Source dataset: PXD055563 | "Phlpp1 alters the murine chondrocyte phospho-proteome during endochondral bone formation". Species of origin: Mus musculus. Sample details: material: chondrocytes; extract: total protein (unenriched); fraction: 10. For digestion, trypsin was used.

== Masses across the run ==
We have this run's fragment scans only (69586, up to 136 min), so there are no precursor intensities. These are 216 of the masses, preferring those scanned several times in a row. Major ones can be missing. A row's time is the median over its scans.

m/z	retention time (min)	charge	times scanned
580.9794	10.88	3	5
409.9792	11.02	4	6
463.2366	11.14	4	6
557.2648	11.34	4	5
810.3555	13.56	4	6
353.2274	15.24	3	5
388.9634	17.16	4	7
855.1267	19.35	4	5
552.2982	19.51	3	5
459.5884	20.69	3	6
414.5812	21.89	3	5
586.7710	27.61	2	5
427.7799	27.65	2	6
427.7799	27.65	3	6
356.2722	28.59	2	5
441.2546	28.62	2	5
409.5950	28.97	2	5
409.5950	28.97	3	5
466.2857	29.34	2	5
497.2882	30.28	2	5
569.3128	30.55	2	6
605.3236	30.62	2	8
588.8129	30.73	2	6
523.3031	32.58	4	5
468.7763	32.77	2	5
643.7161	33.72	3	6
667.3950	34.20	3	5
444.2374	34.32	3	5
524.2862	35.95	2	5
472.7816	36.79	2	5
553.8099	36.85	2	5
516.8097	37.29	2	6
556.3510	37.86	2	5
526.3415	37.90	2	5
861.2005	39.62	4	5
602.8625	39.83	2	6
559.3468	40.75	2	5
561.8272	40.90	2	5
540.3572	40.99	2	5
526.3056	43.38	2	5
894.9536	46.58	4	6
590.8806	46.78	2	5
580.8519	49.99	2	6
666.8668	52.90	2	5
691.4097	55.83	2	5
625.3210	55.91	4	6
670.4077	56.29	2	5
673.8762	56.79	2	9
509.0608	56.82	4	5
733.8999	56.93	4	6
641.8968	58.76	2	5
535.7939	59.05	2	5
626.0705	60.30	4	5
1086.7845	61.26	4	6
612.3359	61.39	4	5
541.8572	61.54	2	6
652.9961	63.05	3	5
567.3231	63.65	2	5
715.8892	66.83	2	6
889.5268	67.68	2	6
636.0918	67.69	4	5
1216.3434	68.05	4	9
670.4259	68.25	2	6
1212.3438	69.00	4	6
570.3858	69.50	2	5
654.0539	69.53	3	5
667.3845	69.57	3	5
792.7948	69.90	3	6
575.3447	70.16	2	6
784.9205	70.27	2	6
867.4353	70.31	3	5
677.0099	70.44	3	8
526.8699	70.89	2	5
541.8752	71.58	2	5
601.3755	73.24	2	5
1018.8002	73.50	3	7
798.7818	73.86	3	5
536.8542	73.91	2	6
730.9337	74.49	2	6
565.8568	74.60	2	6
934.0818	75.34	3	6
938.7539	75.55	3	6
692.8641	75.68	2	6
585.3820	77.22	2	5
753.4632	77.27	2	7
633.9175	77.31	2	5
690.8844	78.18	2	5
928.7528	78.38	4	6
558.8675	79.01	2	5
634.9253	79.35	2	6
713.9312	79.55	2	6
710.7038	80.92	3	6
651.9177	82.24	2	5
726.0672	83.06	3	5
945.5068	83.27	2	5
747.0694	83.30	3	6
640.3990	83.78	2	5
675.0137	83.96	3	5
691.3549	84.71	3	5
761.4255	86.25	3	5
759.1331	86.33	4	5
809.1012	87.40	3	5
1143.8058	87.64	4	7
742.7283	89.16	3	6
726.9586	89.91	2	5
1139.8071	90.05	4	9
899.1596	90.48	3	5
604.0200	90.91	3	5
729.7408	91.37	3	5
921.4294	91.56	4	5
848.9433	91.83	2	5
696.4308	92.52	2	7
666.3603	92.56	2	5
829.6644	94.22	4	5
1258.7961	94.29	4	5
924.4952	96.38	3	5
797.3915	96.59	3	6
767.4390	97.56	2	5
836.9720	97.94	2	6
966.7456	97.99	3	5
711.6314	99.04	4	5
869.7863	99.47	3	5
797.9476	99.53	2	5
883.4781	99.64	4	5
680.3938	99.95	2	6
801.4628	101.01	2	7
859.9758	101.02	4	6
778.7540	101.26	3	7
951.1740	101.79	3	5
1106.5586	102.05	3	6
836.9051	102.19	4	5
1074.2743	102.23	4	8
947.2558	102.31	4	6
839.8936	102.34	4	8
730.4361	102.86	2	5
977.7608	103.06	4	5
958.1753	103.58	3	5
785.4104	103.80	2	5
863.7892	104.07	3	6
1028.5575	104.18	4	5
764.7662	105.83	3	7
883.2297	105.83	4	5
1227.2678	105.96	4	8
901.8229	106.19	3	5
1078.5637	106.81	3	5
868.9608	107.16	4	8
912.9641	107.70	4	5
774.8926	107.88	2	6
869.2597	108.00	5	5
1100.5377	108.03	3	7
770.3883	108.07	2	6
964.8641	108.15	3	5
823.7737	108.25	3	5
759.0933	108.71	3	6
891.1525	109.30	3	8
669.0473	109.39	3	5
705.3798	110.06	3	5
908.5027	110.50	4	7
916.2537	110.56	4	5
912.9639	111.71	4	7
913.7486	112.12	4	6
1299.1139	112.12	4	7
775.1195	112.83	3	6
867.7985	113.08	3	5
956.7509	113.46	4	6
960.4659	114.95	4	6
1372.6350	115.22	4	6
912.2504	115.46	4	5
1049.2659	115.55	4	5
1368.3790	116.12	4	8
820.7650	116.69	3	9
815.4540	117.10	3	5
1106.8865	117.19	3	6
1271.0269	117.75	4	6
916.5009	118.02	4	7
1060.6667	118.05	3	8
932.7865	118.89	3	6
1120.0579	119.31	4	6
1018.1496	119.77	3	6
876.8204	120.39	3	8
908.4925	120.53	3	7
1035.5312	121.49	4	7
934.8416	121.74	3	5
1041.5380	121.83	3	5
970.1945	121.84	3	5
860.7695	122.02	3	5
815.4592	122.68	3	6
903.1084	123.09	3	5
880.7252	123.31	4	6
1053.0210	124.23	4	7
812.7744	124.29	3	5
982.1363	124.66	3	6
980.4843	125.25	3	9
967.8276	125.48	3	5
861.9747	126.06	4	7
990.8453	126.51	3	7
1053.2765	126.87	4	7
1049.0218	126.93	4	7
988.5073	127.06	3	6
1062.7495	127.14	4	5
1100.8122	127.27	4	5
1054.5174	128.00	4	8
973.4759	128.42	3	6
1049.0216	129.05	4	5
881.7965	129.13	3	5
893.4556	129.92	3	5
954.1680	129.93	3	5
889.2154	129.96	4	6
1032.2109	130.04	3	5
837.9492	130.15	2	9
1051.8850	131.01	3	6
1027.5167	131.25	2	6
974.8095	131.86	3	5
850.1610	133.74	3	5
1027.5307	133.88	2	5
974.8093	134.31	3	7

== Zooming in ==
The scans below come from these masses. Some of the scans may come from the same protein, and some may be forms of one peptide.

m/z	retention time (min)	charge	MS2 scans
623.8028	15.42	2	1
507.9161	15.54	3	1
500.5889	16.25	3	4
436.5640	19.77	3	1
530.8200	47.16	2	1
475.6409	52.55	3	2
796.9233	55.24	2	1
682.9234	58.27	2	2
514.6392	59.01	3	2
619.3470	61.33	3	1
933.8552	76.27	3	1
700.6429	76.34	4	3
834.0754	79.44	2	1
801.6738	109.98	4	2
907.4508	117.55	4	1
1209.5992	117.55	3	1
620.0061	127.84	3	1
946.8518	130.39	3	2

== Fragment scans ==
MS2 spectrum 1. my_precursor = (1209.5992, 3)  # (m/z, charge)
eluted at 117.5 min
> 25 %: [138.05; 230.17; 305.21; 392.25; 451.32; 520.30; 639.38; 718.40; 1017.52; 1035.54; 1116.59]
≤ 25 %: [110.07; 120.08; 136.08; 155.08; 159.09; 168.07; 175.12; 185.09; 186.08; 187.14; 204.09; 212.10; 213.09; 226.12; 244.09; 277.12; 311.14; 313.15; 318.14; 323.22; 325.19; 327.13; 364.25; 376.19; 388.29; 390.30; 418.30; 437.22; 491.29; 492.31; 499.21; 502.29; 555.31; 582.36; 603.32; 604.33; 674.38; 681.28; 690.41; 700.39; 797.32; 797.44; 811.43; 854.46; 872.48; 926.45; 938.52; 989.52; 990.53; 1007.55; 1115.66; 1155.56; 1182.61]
First choice: (tmtpro)-SQPTPGYFTDDQTLDFLLQTQDGDGMK(tmtpro)
Estimated confidence: 90%
Ion assignments:
120.08,immonium F
136.08,immonium Y
155.08,internal PG
226.12,internal QP
244.09,internal DQ
305.21,cleaved tag
311.14,internal YF
318.14,internal PGY
364.25,a1
376.19,internal LDF
392.25,b1
451.32,y1
492.31,a2
502.29,b2-18
520.30,b2
582.36,y2
639.38,y3
681.28,internal PGYFTD
690.41,a4
700.39,b4-18
718.40,b4
811.43,y5
872.48,b6
926.45,y6
1007.55,a7
1035.54,b7
1155.56,y8
1182.61,b8

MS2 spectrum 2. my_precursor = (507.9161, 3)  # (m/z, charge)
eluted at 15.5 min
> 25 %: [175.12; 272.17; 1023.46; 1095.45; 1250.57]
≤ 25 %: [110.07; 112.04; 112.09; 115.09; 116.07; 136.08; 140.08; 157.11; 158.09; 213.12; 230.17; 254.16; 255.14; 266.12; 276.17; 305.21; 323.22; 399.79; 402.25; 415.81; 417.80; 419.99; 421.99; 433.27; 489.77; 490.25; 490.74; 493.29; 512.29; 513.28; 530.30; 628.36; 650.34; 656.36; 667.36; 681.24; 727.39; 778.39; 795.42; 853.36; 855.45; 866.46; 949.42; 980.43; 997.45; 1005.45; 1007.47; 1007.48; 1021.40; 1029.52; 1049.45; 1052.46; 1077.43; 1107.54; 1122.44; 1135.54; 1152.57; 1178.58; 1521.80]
First choice: (tmtpro)-GAHGGTAEQDPR + a sodium ion in place of a proton (+21.982 Da) (site open)
Estimated confidence: 40%
Ion assignments:
110.07,immonium H
112.09,immonium R-17
157.11,y1-18
158.09,y1-17
175.12,y1
254.16,y2-18
255.14,y2-17
266.12,internal AHG
272.17,y2
305.21,cleaved tag
433.27,b2
1007.48,b8
1107.54,a9
1135.54,b9
1250.57,b10

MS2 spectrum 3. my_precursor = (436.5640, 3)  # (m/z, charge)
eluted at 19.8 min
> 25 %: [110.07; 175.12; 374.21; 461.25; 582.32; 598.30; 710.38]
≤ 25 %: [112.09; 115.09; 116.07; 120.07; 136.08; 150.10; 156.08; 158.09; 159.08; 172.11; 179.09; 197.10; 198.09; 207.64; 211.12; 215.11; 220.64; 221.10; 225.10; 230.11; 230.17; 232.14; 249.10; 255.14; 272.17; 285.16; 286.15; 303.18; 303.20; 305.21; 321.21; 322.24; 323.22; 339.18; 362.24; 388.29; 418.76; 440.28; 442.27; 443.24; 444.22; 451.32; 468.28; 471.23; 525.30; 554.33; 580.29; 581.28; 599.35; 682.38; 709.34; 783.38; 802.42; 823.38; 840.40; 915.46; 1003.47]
First choice: (tmtpro)-YGGQHSAAGR
Estimated confidence: 99%
Ion assignments:
110.07,immonium H
112.09,immonium R-17
136.08,immonium Y
158.09,y1-17
159.08,internal SA
175.12,y1
197.10,internal HS-28
215.11,y2-17
225.10,internal HS
230.11,internal SAA
232.14,y2
285.16,y3-18
286.15,y3-17
303.18,y3
305.21,cleaved tag
374.21,y4
440.28,a1
443.24,y5-18
444.22,y5-17
461.25,y5
468.28,b1
525.30,b2
554.33,a3
580.29,y6-18
581.28,y6-17
582.32,b3
598.30,y6
682.38,a4
709.34,y7-17
710.38,b4
783.38,y8
823.38,y9-17
840.40,y9

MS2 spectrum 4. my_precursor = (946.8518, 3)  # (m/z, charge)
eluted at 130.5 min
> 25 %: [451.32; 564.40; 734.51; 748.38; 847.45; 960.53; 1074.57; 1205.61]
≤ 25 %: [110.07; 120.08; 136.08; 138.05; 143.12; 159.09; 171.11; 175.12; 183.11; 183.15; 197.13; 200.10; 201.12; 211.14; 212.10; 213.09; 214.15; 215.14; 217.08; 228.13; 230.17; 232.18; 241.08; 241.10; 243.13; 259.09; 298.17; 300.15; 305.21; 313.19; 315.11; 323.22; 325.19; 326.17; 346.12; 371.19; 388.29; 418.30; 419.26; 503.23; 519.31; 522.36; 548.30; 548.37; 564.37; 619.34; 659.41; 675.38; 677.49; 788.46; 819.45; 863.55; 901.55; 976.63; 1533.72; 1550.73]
First choice: (tmtpro)-NEAEVINMSEELAQLEGILK(tmtpro)
Estimated confidence: 99%
Ion assignments:
143.12,internal GI-28
171.11,internal GI
200.10,internal AQ
215.14,internal EL-28
217.08,internal SE
228.13,internal IN
241.08,internal EE-18
243.13,internal EL
259.09,internal EE
300.15,internal AEV
305.21,cleaved tag
313.19,internal LAQ
346.12,internal SEE
371.19,internal QLE
419.26,b1
451.32,y1
548.30,b2
564.40,y2
619.34,b3
677.49,y3
734.51,y4
748.38,b4
819.45,a5
847.45,b5
863.55,y5
960.53,b6
976.63,y6
1074.57,b7
1205.61,b8
1550.73,b11

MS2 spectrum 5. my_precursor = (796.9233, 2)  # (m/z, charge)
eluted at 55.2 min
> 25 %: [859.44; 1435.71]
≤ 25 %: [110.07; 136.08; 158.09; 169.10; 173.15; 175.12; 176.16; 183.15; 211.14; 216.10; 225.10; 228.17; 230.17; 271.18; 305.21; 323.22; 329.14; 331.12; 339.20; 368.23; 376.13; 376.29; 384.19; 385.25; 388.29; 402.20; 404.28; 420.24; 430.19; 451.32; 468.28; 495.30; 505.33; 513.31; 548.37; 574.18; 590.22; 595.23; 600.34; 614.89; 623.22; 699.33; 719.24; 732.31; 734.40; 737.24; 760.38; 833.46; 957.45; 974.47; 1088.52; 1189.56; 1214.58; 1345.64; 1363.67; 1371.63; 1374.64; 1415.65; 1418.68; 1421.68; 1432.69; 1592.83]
First choice: (tmtpro)-VTNDVC(cam)SQPLR
Estimated confidence: 99%
Ion assignments:
158.09,y1-17
175.12,y1
271.18,y2-17
305.21,cleaved tag
329.14,internal NDV
331.12,internal TND
339.20,internal QPL
368.23,y3-17
376.13,internal C(cam)SQ
376.29,a1
385.25,y3
404.28,b1
430.19,internal TNDV
495.30,y4-18
505.33,b2
513.31,y4
600.34,y5
734.40,b4
760.38,y6
833.46,b5
859.44,y7
957.45,y8-17
974.47,y8
1088.52,y9
1189.56,y10
1592.83,precursor

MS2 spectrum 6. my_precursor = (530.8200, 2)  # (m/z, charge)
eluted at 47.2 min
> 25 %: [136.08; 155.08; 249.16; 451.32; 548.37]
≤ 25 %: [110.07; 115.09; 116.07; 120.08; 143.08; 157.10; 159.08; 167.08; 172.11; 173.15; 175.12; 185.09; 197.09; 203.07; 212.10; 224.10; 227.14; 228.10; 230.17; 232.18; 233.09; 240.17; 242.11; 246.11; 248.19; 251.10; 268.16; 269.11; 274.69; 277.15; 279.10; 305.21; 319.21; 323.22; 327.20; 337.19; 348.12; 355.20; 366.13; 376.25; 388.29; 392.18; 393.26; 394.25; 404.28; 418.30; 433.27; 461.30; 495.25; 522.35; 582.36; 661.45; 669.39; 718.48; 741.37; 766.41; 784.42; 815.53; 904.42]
First choice: SASPGLPK(tmtpro)
Estimated confidence: 99%
Ion assignments:
159.08,b2
224.10,internal SPG-18
228.10,b3-18
242.11,internal SPG
246.11,b3
268.16,internal PGL
305.21,cleaved tag
355.20,internal SPGL
451.32,y1
495.25,b6-18
548.37,y2
661.45,y3
718.48,y4
815.53,y5

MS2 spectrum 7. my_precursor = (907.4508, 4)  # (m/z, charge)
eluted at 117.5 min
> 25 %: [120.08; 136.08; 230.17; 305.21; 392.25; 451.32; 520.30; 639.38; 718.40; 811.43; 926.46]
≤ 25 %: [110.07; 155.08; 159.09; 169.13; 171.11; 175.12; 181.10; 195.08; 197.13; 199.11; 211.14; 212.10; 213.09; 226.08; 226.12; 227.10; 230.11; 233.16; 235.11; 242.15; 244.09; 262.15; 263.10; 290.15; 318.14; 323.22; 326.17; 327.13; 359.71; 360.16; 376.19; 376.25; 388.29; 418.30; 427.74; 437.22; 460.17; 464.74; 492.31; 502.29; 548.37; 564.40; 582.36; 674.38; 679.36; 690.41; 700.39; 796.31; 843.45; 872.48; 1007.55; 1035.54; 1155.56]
Same neutral mass as scan 1, in a different charge state and at about the same time. Shared peaks include scan 1's b6, b7, y1, y2, y3, y5, y6 and y8.
First choice: (tmtpro)-SQPTPGYFTDDQTLDFLLQTQDGDGMK(tmtpro)
Estimated confidence: 90%
Ion assignments:
120.08,immonium F
136.08,immonium Y
155.08,internal PG
171.11,internal PT-28
181.10,internal PT-18
199.11,internal PT
212.10,internal QT-18
226.12,internal QP
230.11,internal QT
235.11,internal DF-28
242.15,internal LQ
244.09,internal DQ
263.10,internal DF
305.21,cleaved tag
318.14,internal PGY
376.19,internal LDF
392.25,b1
451.32,y1
460.17,internal TDDQ
492.31,a2
502.29,b2-18
520.30,b2
582.36,y2
639.38,y3
690.41,a4
700.39,b4-18
718.40,b4
811.43,y5
872.48,b6
926.46,y6
1007.55,a7
1035.54,b7
1155.56,y8

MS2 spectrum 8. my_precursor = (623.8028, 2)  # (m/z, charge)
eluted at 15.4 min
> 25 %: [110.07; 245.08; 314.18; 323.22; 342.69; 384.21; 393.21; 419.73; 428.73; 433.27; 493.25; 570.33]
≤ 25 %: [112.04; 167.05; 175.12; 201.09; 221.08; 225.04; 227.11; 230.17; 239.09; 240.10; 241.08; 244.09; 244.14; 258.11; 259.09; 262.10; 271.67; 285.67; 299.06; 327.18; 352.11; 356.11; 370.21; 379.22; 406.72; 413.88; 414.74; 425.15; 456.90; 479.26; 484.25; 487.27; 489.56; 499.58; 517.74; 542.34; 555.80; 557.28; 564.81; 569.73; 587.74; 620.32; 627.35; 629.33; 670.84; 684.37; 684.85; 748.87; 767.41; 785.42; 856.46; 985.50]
First choice: (tmtpro)-GAHGGTAEQD
Estimated confidence: 99%
Ion assignments:
110.07,immonium H
201.09,internal AE
240.10,internal EQ-18
244.09,y2-18
245.08,y2-17
258.11,internal EQ
262.10,y2
342.69,b5^2
384.21,b6-18^2
393.21,b6^2
419.73,b7-18^2
428.73,b7^2
433.27,b2
484.25,b8-18^2
493.25,b8^2
542.34,a3
557.28,b9^2
570.33,b3
627.35,b4
684.37,b5
767.41,b6-18
785.42,b6
856.46,b7
985.50,b8

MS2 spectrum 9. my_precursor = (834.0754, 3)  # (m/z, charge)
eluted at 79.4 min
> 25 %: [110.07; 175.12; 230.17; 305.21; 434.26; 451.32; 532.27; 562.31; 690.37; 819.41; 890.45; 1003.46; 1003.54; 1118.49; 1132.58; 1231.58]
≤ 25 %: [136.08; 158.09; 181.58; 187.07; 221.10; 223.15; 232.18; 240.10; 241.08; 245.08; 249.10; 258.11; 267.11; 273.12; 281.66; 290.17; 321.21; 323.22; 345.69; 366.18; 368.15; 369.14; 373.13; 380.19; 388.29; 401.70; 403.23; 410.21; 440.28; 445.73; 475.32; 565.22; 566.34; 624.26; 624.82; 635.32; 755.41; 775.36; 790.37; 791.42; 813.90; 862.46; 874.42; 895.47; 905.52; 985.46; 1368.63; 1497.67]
First choice: (tmtpro)-EQQEAIEHIDEVQN(deam)EIDR
Estimated confidence: 98%
Ion assignments:
110.07,immonium H
158.09,y1-17
175.12,y1
240.10,internal QE-18
245.08,internal DE
249.10,internal EH-18
258.11,internal QE
267.11,internal EH
273.12,y2-17
305.21,cleaved tag
366.18,internal HID
373.13,internal QN(deam)E
380.19,internal IEH
403.23,y3
434.26,b1
532.27,y4
562.31,b2
635.32,b8^2
690.37,b3
775.36,y6
791.42,a4
813.90,b11^2
819.41,b4
862.46,a5
874.42,y7
890.45,b5
985.46,y8-18
1003.46,y8
1003.54,b6
1118.49,y9
1132.58,b7
1231.58,y10
1368.63,y11
1497.67,y12

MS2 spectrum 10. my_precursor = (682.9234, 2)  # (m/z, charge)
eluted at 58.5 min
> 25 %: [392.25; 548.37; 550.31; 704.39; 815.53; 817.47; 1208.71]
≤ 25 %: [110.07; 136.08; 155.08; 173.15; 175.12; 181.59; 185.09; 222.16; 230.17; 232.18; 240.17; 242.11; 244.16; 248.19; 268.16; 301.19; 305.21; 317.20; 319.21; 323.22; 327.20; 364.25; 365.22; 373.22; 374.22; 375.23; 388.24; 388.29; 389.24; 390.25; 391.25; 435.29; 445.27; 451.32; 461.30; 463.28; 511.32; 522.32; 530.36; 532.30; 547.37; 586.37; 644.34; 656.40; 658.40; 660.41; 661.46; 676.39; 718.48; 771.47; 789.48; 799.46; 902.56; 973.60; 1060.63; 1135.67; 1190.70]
Against scan 6, the neutral mass is about 304.21 Da heavier. The peaks in common include that scan's y1, y2, y3, y4 and y5. Shifted by that mass: scan 6's b2 to 463.28, b3 to 550.31.
First choice: (tmtpro)-SASPGLPK(tmtpro)
Estimated confidence: 99%
Ion assignments:
155.08,internal PG
185.09,internal SP
242.11,internal SPG
268.16,internal PGL
305.21,cleaved tag
364.25,a1
365.22,internal PGLP
392.25,b1
435.29,a2
445.27,b2-18
451.32,y1
463.28,b2
522.32,a3
530.36,y2-18
532.30,b3-18
548.37,y2
550.31,b3
661.46,y3
676.39,a5
704.39,b5
718.48,y4
789.48,a6
799.46,b6-18
815.53,y5
817.47,b6
902.56,y6
973.60,y7

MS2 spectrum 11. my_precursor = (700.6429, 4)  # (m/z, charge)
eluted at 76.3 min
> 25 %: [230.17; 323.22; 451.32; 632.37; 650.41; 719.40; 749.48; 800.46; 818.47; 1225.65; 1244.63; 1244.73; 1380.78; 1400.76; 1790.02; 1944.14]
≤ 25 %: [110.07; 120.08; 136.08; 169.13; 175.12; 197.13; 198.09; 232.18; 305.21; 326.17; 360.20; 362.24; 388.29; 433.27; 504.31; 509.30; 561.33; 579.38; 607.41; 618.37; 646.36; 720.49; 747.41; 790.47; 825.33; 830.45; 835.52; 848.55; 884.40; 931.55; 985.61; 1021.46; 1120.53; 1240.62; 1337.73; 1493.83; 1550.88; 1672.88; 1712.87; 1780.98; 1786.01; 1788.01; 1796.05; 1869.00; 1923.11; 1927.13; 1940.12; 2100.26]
First choice: (tmtpro)-QAGASVLPVETEAQEHVVAQK(tmtpro)
Estimated confidence: 99%
Ion assignments:
110.07,immonium H
305.21,cleaved tag
326.17,internal PVE
433.27,b1
451.32,y1
504.31,b2
561.33,b3
579.38,y2
632.37,b4
650.41,y3
719.40,b5
749.48,y4
790.47,a6
800.46,b6-18
818.47,b6
848.55,y5
931.55,b7
985.61,y6
1672.88,y12
1869.00,y14

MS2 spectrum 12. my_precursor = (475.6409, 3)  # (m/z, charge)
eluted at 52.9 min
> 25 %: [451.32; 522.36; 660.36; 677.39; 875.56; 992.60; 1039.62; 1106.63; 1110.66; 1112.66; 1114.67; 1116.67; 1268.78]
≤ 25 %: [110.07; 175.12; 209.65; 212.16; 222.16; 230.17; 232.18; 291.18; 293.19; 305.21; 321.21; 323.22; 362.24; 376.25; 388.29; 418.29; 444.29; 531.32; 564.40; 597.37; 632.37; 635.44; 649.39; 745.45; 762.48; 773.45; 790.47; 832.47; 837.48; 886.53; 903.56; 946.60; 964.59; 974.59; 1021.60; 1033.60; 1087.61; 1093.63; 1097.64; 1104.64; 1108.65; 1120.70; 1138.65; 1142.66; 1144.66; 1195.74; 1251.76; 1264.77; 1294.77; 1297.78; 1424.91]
First choice: (tmtpro)-RSELIAK(tmtpro)
Estimated confidence: 99%
Ion assignments:
293.19,y5^3
305.21,cleaved tag
451.32,y1
522.36,y2
531.32,b2-17
635.44,y3
649.39,a3
660.36,b3-17
677.39,b3
762.48,a4
773.45,b4-17
790.47,b4
875.56,a5
886.53,b5-17
903.56,b5
946.60,a6
964.59,y6
974.59,b6
1424.91,precursor

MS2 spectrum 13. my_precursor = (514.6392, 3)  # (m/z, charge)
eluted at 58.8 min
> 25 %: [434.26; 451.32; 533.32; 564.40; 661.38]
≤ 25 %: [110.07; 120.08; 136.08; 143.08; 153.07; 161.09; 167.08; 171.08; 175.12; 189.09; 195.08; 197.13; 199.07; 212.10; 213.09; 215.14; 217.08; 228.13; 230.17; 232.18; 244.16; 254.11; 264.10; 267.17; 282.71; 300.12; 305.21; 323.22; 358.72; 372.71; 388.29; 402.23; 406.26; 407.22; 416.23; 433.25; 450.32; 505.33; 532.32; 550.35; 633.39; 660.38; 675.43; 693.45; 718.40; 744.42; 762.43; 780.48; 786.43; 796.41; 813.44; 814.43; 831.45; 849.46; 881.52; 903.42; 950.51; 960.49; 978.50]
First choice: (tmtpro)-EVQTSELK(tmtpro)
Estimated confidence: 99%
Ion assignments:
161.09,internal TS-28
171.08,internal TS-18
189.09,internal TS
199.07,internal SE-18
217.08,internal SE
228.13,internal VQ
282.71,y2^2
305.21,cleaved tag
406.26,a1
434.26,b1
451.32,y1
505.33,a2
533.32,b2
564.40,y2
633.39,a3
661.38,b3
675.43,y3-18
693.45,y3
744.42,b4-18
762.43,b4
780.48,y4
831.45,b5-18
849.46,b5
881.52,y5
950.51,a6
960.49,b6-18
978.50,b6

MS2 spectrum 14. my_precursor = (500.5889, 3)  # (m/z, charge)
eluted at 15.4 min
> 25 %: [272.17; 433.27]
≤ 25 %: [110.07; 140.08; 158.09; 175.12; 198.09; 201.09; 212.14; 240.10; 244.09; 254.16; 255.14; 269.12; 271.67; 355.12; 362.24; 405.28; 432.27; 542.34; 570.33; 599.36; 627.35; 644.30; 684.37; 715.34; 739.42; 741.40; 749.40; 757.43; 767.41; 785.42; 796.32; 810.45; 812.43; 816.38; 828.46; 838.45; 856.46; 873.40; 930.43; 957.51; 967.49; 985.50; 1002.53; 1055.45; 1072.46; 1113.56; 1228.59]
Against scan 8, the neutral mass is about 253.15 Da heavier. The peaks in common include scan 8's b2, b3, b4, b5, b6, b7 and b8.
First choice: (tmtpro)-GAHGGTAEQDPR
Estimated confidence: 99%
Ion assignments:
110.07,immonium H
158.09,y1-17
175.12,y1
201.09,internal AE
244.09,internal QD
254.16,y2-18
255.14,y2-17
272.17,y2
362.24,b1
405.28,a2
433.27,b2
542.34,a3
570.33,b3
599.36,a4
627.35,b4
644.30,y5
684.37,b5
715.34,y6
757.43,a6
767.41,b6-18
785.42,b6
816.38,y7
828.46,a7
838.45,b7-18
856.46,b7
873.40,y8
930.43,y9
957.51,a8
967.49,b8-18
985.50,b8
1113.56,b9
1228.59,b10

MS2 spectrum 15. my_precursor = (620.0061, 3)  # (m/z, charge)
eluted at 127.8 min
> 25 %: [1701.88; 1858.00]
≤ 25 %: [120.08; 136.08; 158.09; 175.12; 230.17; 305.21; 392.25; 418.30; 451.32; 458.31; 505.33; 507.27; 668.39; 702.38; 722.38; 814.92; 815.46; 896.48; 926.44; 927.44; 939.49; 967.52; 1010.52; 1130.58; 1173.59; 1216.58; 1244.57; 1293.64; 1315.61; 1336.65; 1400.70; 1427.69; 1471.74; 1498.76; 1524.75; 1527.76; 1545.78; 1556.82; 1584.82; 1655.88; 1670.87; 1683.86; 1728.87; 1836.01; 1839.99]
First choice: no confident match

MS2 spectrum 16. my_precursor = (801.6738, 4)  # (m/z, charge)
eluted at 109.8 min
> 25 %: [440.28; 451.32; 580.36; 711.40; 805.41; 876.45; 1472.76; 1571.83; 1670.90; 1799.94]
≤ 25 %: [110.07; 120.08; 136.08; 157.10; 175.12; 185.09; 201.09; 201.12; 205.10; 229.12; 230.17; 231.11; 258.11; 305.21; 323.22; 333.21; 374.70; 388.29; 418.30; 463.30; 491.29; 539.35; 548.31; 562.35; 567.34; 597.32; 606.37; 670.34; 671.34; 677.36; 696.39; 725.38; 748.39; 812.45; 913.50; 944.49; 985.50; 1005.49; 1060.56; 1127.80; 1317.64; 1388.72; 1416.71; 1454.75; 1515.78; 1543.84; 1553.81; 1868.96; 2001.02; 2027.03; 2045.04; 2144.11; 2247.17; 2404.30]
First choice: no reliable match

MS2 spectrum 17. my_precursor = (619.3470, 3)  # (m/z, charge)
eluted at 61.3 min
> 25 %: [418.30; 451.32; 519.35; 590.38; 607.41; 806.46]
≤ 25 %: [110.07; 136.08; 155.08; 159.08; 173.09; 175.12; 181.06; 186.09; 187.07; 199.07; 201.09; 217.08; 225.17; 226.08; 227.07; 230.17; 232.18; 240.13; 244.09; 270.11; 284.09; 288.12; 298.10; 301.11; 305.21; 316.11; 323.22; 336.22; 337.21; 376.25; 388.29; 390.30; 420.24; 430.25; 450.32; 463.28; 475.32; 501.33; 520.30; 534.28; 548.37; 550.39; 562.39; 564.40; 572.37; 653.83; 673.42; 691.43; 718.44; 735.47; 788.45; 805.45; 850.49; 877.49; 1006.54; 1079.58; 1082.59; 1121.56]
First choice: (tmtpro)-ITATDAEDQGVK(tmtpro)
Estimated confidence: 99%
Ion assignments:
155.08,internal TA-18
159.08,internal DA-28
173.09,internal TA
186.09,internal QG
187.07,internal DA
199.07,internal TD-18
201.09,internal AE
217.08,internal TD
244.09,internal DQ
270.11,internal ATD-18
288.12,internal ATD
298.10,internal DAE-18
301.11,internal DQG
305.21,cleaved tag
316.11,internal DAE
390.30,a1
418.30,b1
451.32,y1
501.33,b2-18
519.35,b2
550.39,y2
562.39,a3
572.37,b3-18
590.38,b3
607.41,y3
673.42,b4-18
691.43,b4
718.44,y4-17
735.47,y4
788.45,b5-18
806.46,b5
850.49,y5
877.49,b6
1006.54,b7
1121.56,b8

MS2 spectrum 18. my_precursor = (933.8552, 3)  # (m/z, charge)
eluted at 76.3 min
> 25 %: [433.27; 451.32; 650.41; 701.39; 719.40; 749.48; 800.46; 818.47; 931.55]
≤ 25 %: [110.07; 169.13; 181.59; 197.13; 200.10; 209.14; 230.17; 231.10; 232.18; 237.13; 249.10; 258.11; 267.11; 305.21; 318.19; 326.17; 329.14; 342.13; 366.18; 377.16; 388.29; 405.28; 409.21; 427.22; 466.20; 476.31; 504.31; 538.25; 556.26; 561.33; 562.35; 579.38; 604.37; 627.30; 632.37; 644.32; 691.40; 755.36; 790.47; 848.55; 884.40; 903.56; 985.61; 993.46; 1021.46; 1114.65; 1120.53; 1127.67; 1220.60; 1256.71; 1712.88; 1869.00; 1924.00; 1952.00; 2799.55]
Same neutral mass as scan 11, at another charge and at about the same time. Shared peaks include that scan's b7, y1, y2, y3, y4, y5, y6 and y14.
First choice: (tmtpro)-QAGASVLPVETEAQEHVVAQK(tmtpro)
Estimated confidence: 99%
Ion assignments:
110.07,immonium H
169.13,internal PV-28
197.13,internal PV
200.10,internal AQ
209.14,internal HV-28
231.10,internal ET
237.13,internal HV
249.10,internal EH-18
258.11,internal QE
267.11,internal EH
305.21,cleaved tag
326.17,internal PVE
329.14,internal EAQ
366.18,internal EHV
405.28,a1
427.22,internal PVET
433.27,b1
451.32,y1
466.20,internal AQEH
476.31,a2
504.31,b2
556.26,internal PVETE
561.33,b3
562.35,y2-17
579.38,y2
604.37,a4
627.30,internal PVETEA
632.37,b4
650.41,y3
691.40,a5
701.39,b5-18
719.40,b5
749.48,y4
790.47,a6
800.46,b6-18
818.47,b6
848.55,y5
903.56,a7
931.55,b7
985.61,y6
1114.65,y7
1127.67,b9
1256.71,b10
1869.00,y14
1924.00,a16
1952.00,b16
2799.55,precursor

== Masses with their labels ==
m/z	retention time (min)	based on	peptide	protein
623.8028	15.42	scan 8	(tmtpro)-GAHGGTAEQD	Epb41l2
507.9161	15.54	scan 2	(tmtpro)-GAHGGTAEQDPR and a sodium ion in place of a proton (+21.982 Da), position not fixed by the fragments (only a guess)	Epb41l2, if the peptide is right
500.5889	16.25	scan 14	(tmtpro)-GAHGGTAEQDPR	Epb41l2
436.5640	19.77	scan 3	(tmtpro)-YGGQHSAAGR	Fryl
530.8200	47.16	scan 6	SASPGLPK(tmtpro)	Set
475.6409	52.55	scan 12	(tmtpro)-RSELIAK(tmtpro)	Set
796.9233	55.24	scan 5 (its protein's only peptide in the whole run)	(tmtpro)-VTNDVC(cam)SQPLR	Ltbp2 (rests on one peptide)
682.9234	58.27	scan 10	(tmtpro)-SASPGLPK(tmtpro)	Set
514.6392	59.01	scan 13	(tmtpro)-EVQTSELK(tmtpro)	Epb41l2
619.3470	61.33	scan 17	(tmtpro)-ITATDAEDQGVK(tmtpro)	Ranbp3
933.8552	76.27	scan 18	(tmtpro)-QAGASVLPVETEAQEHVVAQK(tmtpro)	Epb41l2
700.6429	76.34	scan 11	(tmtpro)-QAGASVLPVETEAQEHVVAQK(tmtpro)	Epb41l2
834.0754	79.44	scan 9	(tmtpro)-EQQEAIEHIDEVQN(deam)EIDR	Set
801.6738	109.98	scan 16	unassigned	-
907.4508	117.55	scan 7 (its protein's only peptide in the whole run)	(tmtpro)-SQPTPGYFTDDQTLDFLLQTQDGDGMK(tmtpro)	Fam234b (rests on one peptide)
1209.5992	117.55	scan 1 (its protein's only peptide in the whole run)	(tmtpro)-SQPTPGYFTDDQTLDFLLQTQDGDGMK(tmtpro)	Fam234b (rests on one peptide)
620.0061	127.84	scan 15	unassigned	-
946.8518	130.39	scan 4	(tmtpro)-NEAEVINMSEELAQLEGILK(tmtpro)	Fryl

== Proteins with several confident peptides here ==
- Scans 3 and 4: 2 peptides of FRY like transcription coactivator (Fryl, F8VQ05). These scans cover residues 2310-2319 and 2855-2874 of its 3007 residues.
- Scans 6, 9, 10 and 12: 3 peptides of Protein SET (Set, Q9EQU5). These scans cover residues 28-35, 39-56 and 83-89 of its 289 residues.
- Scans 8, 11, 13, 14 and 18: 4 peptides of Band 4.1-like protein 2 (Epb41l2, O70318). These scans cover residues 189-196, 785-805 and 811-822 of its 988 residues. Scan 2 may belong here too.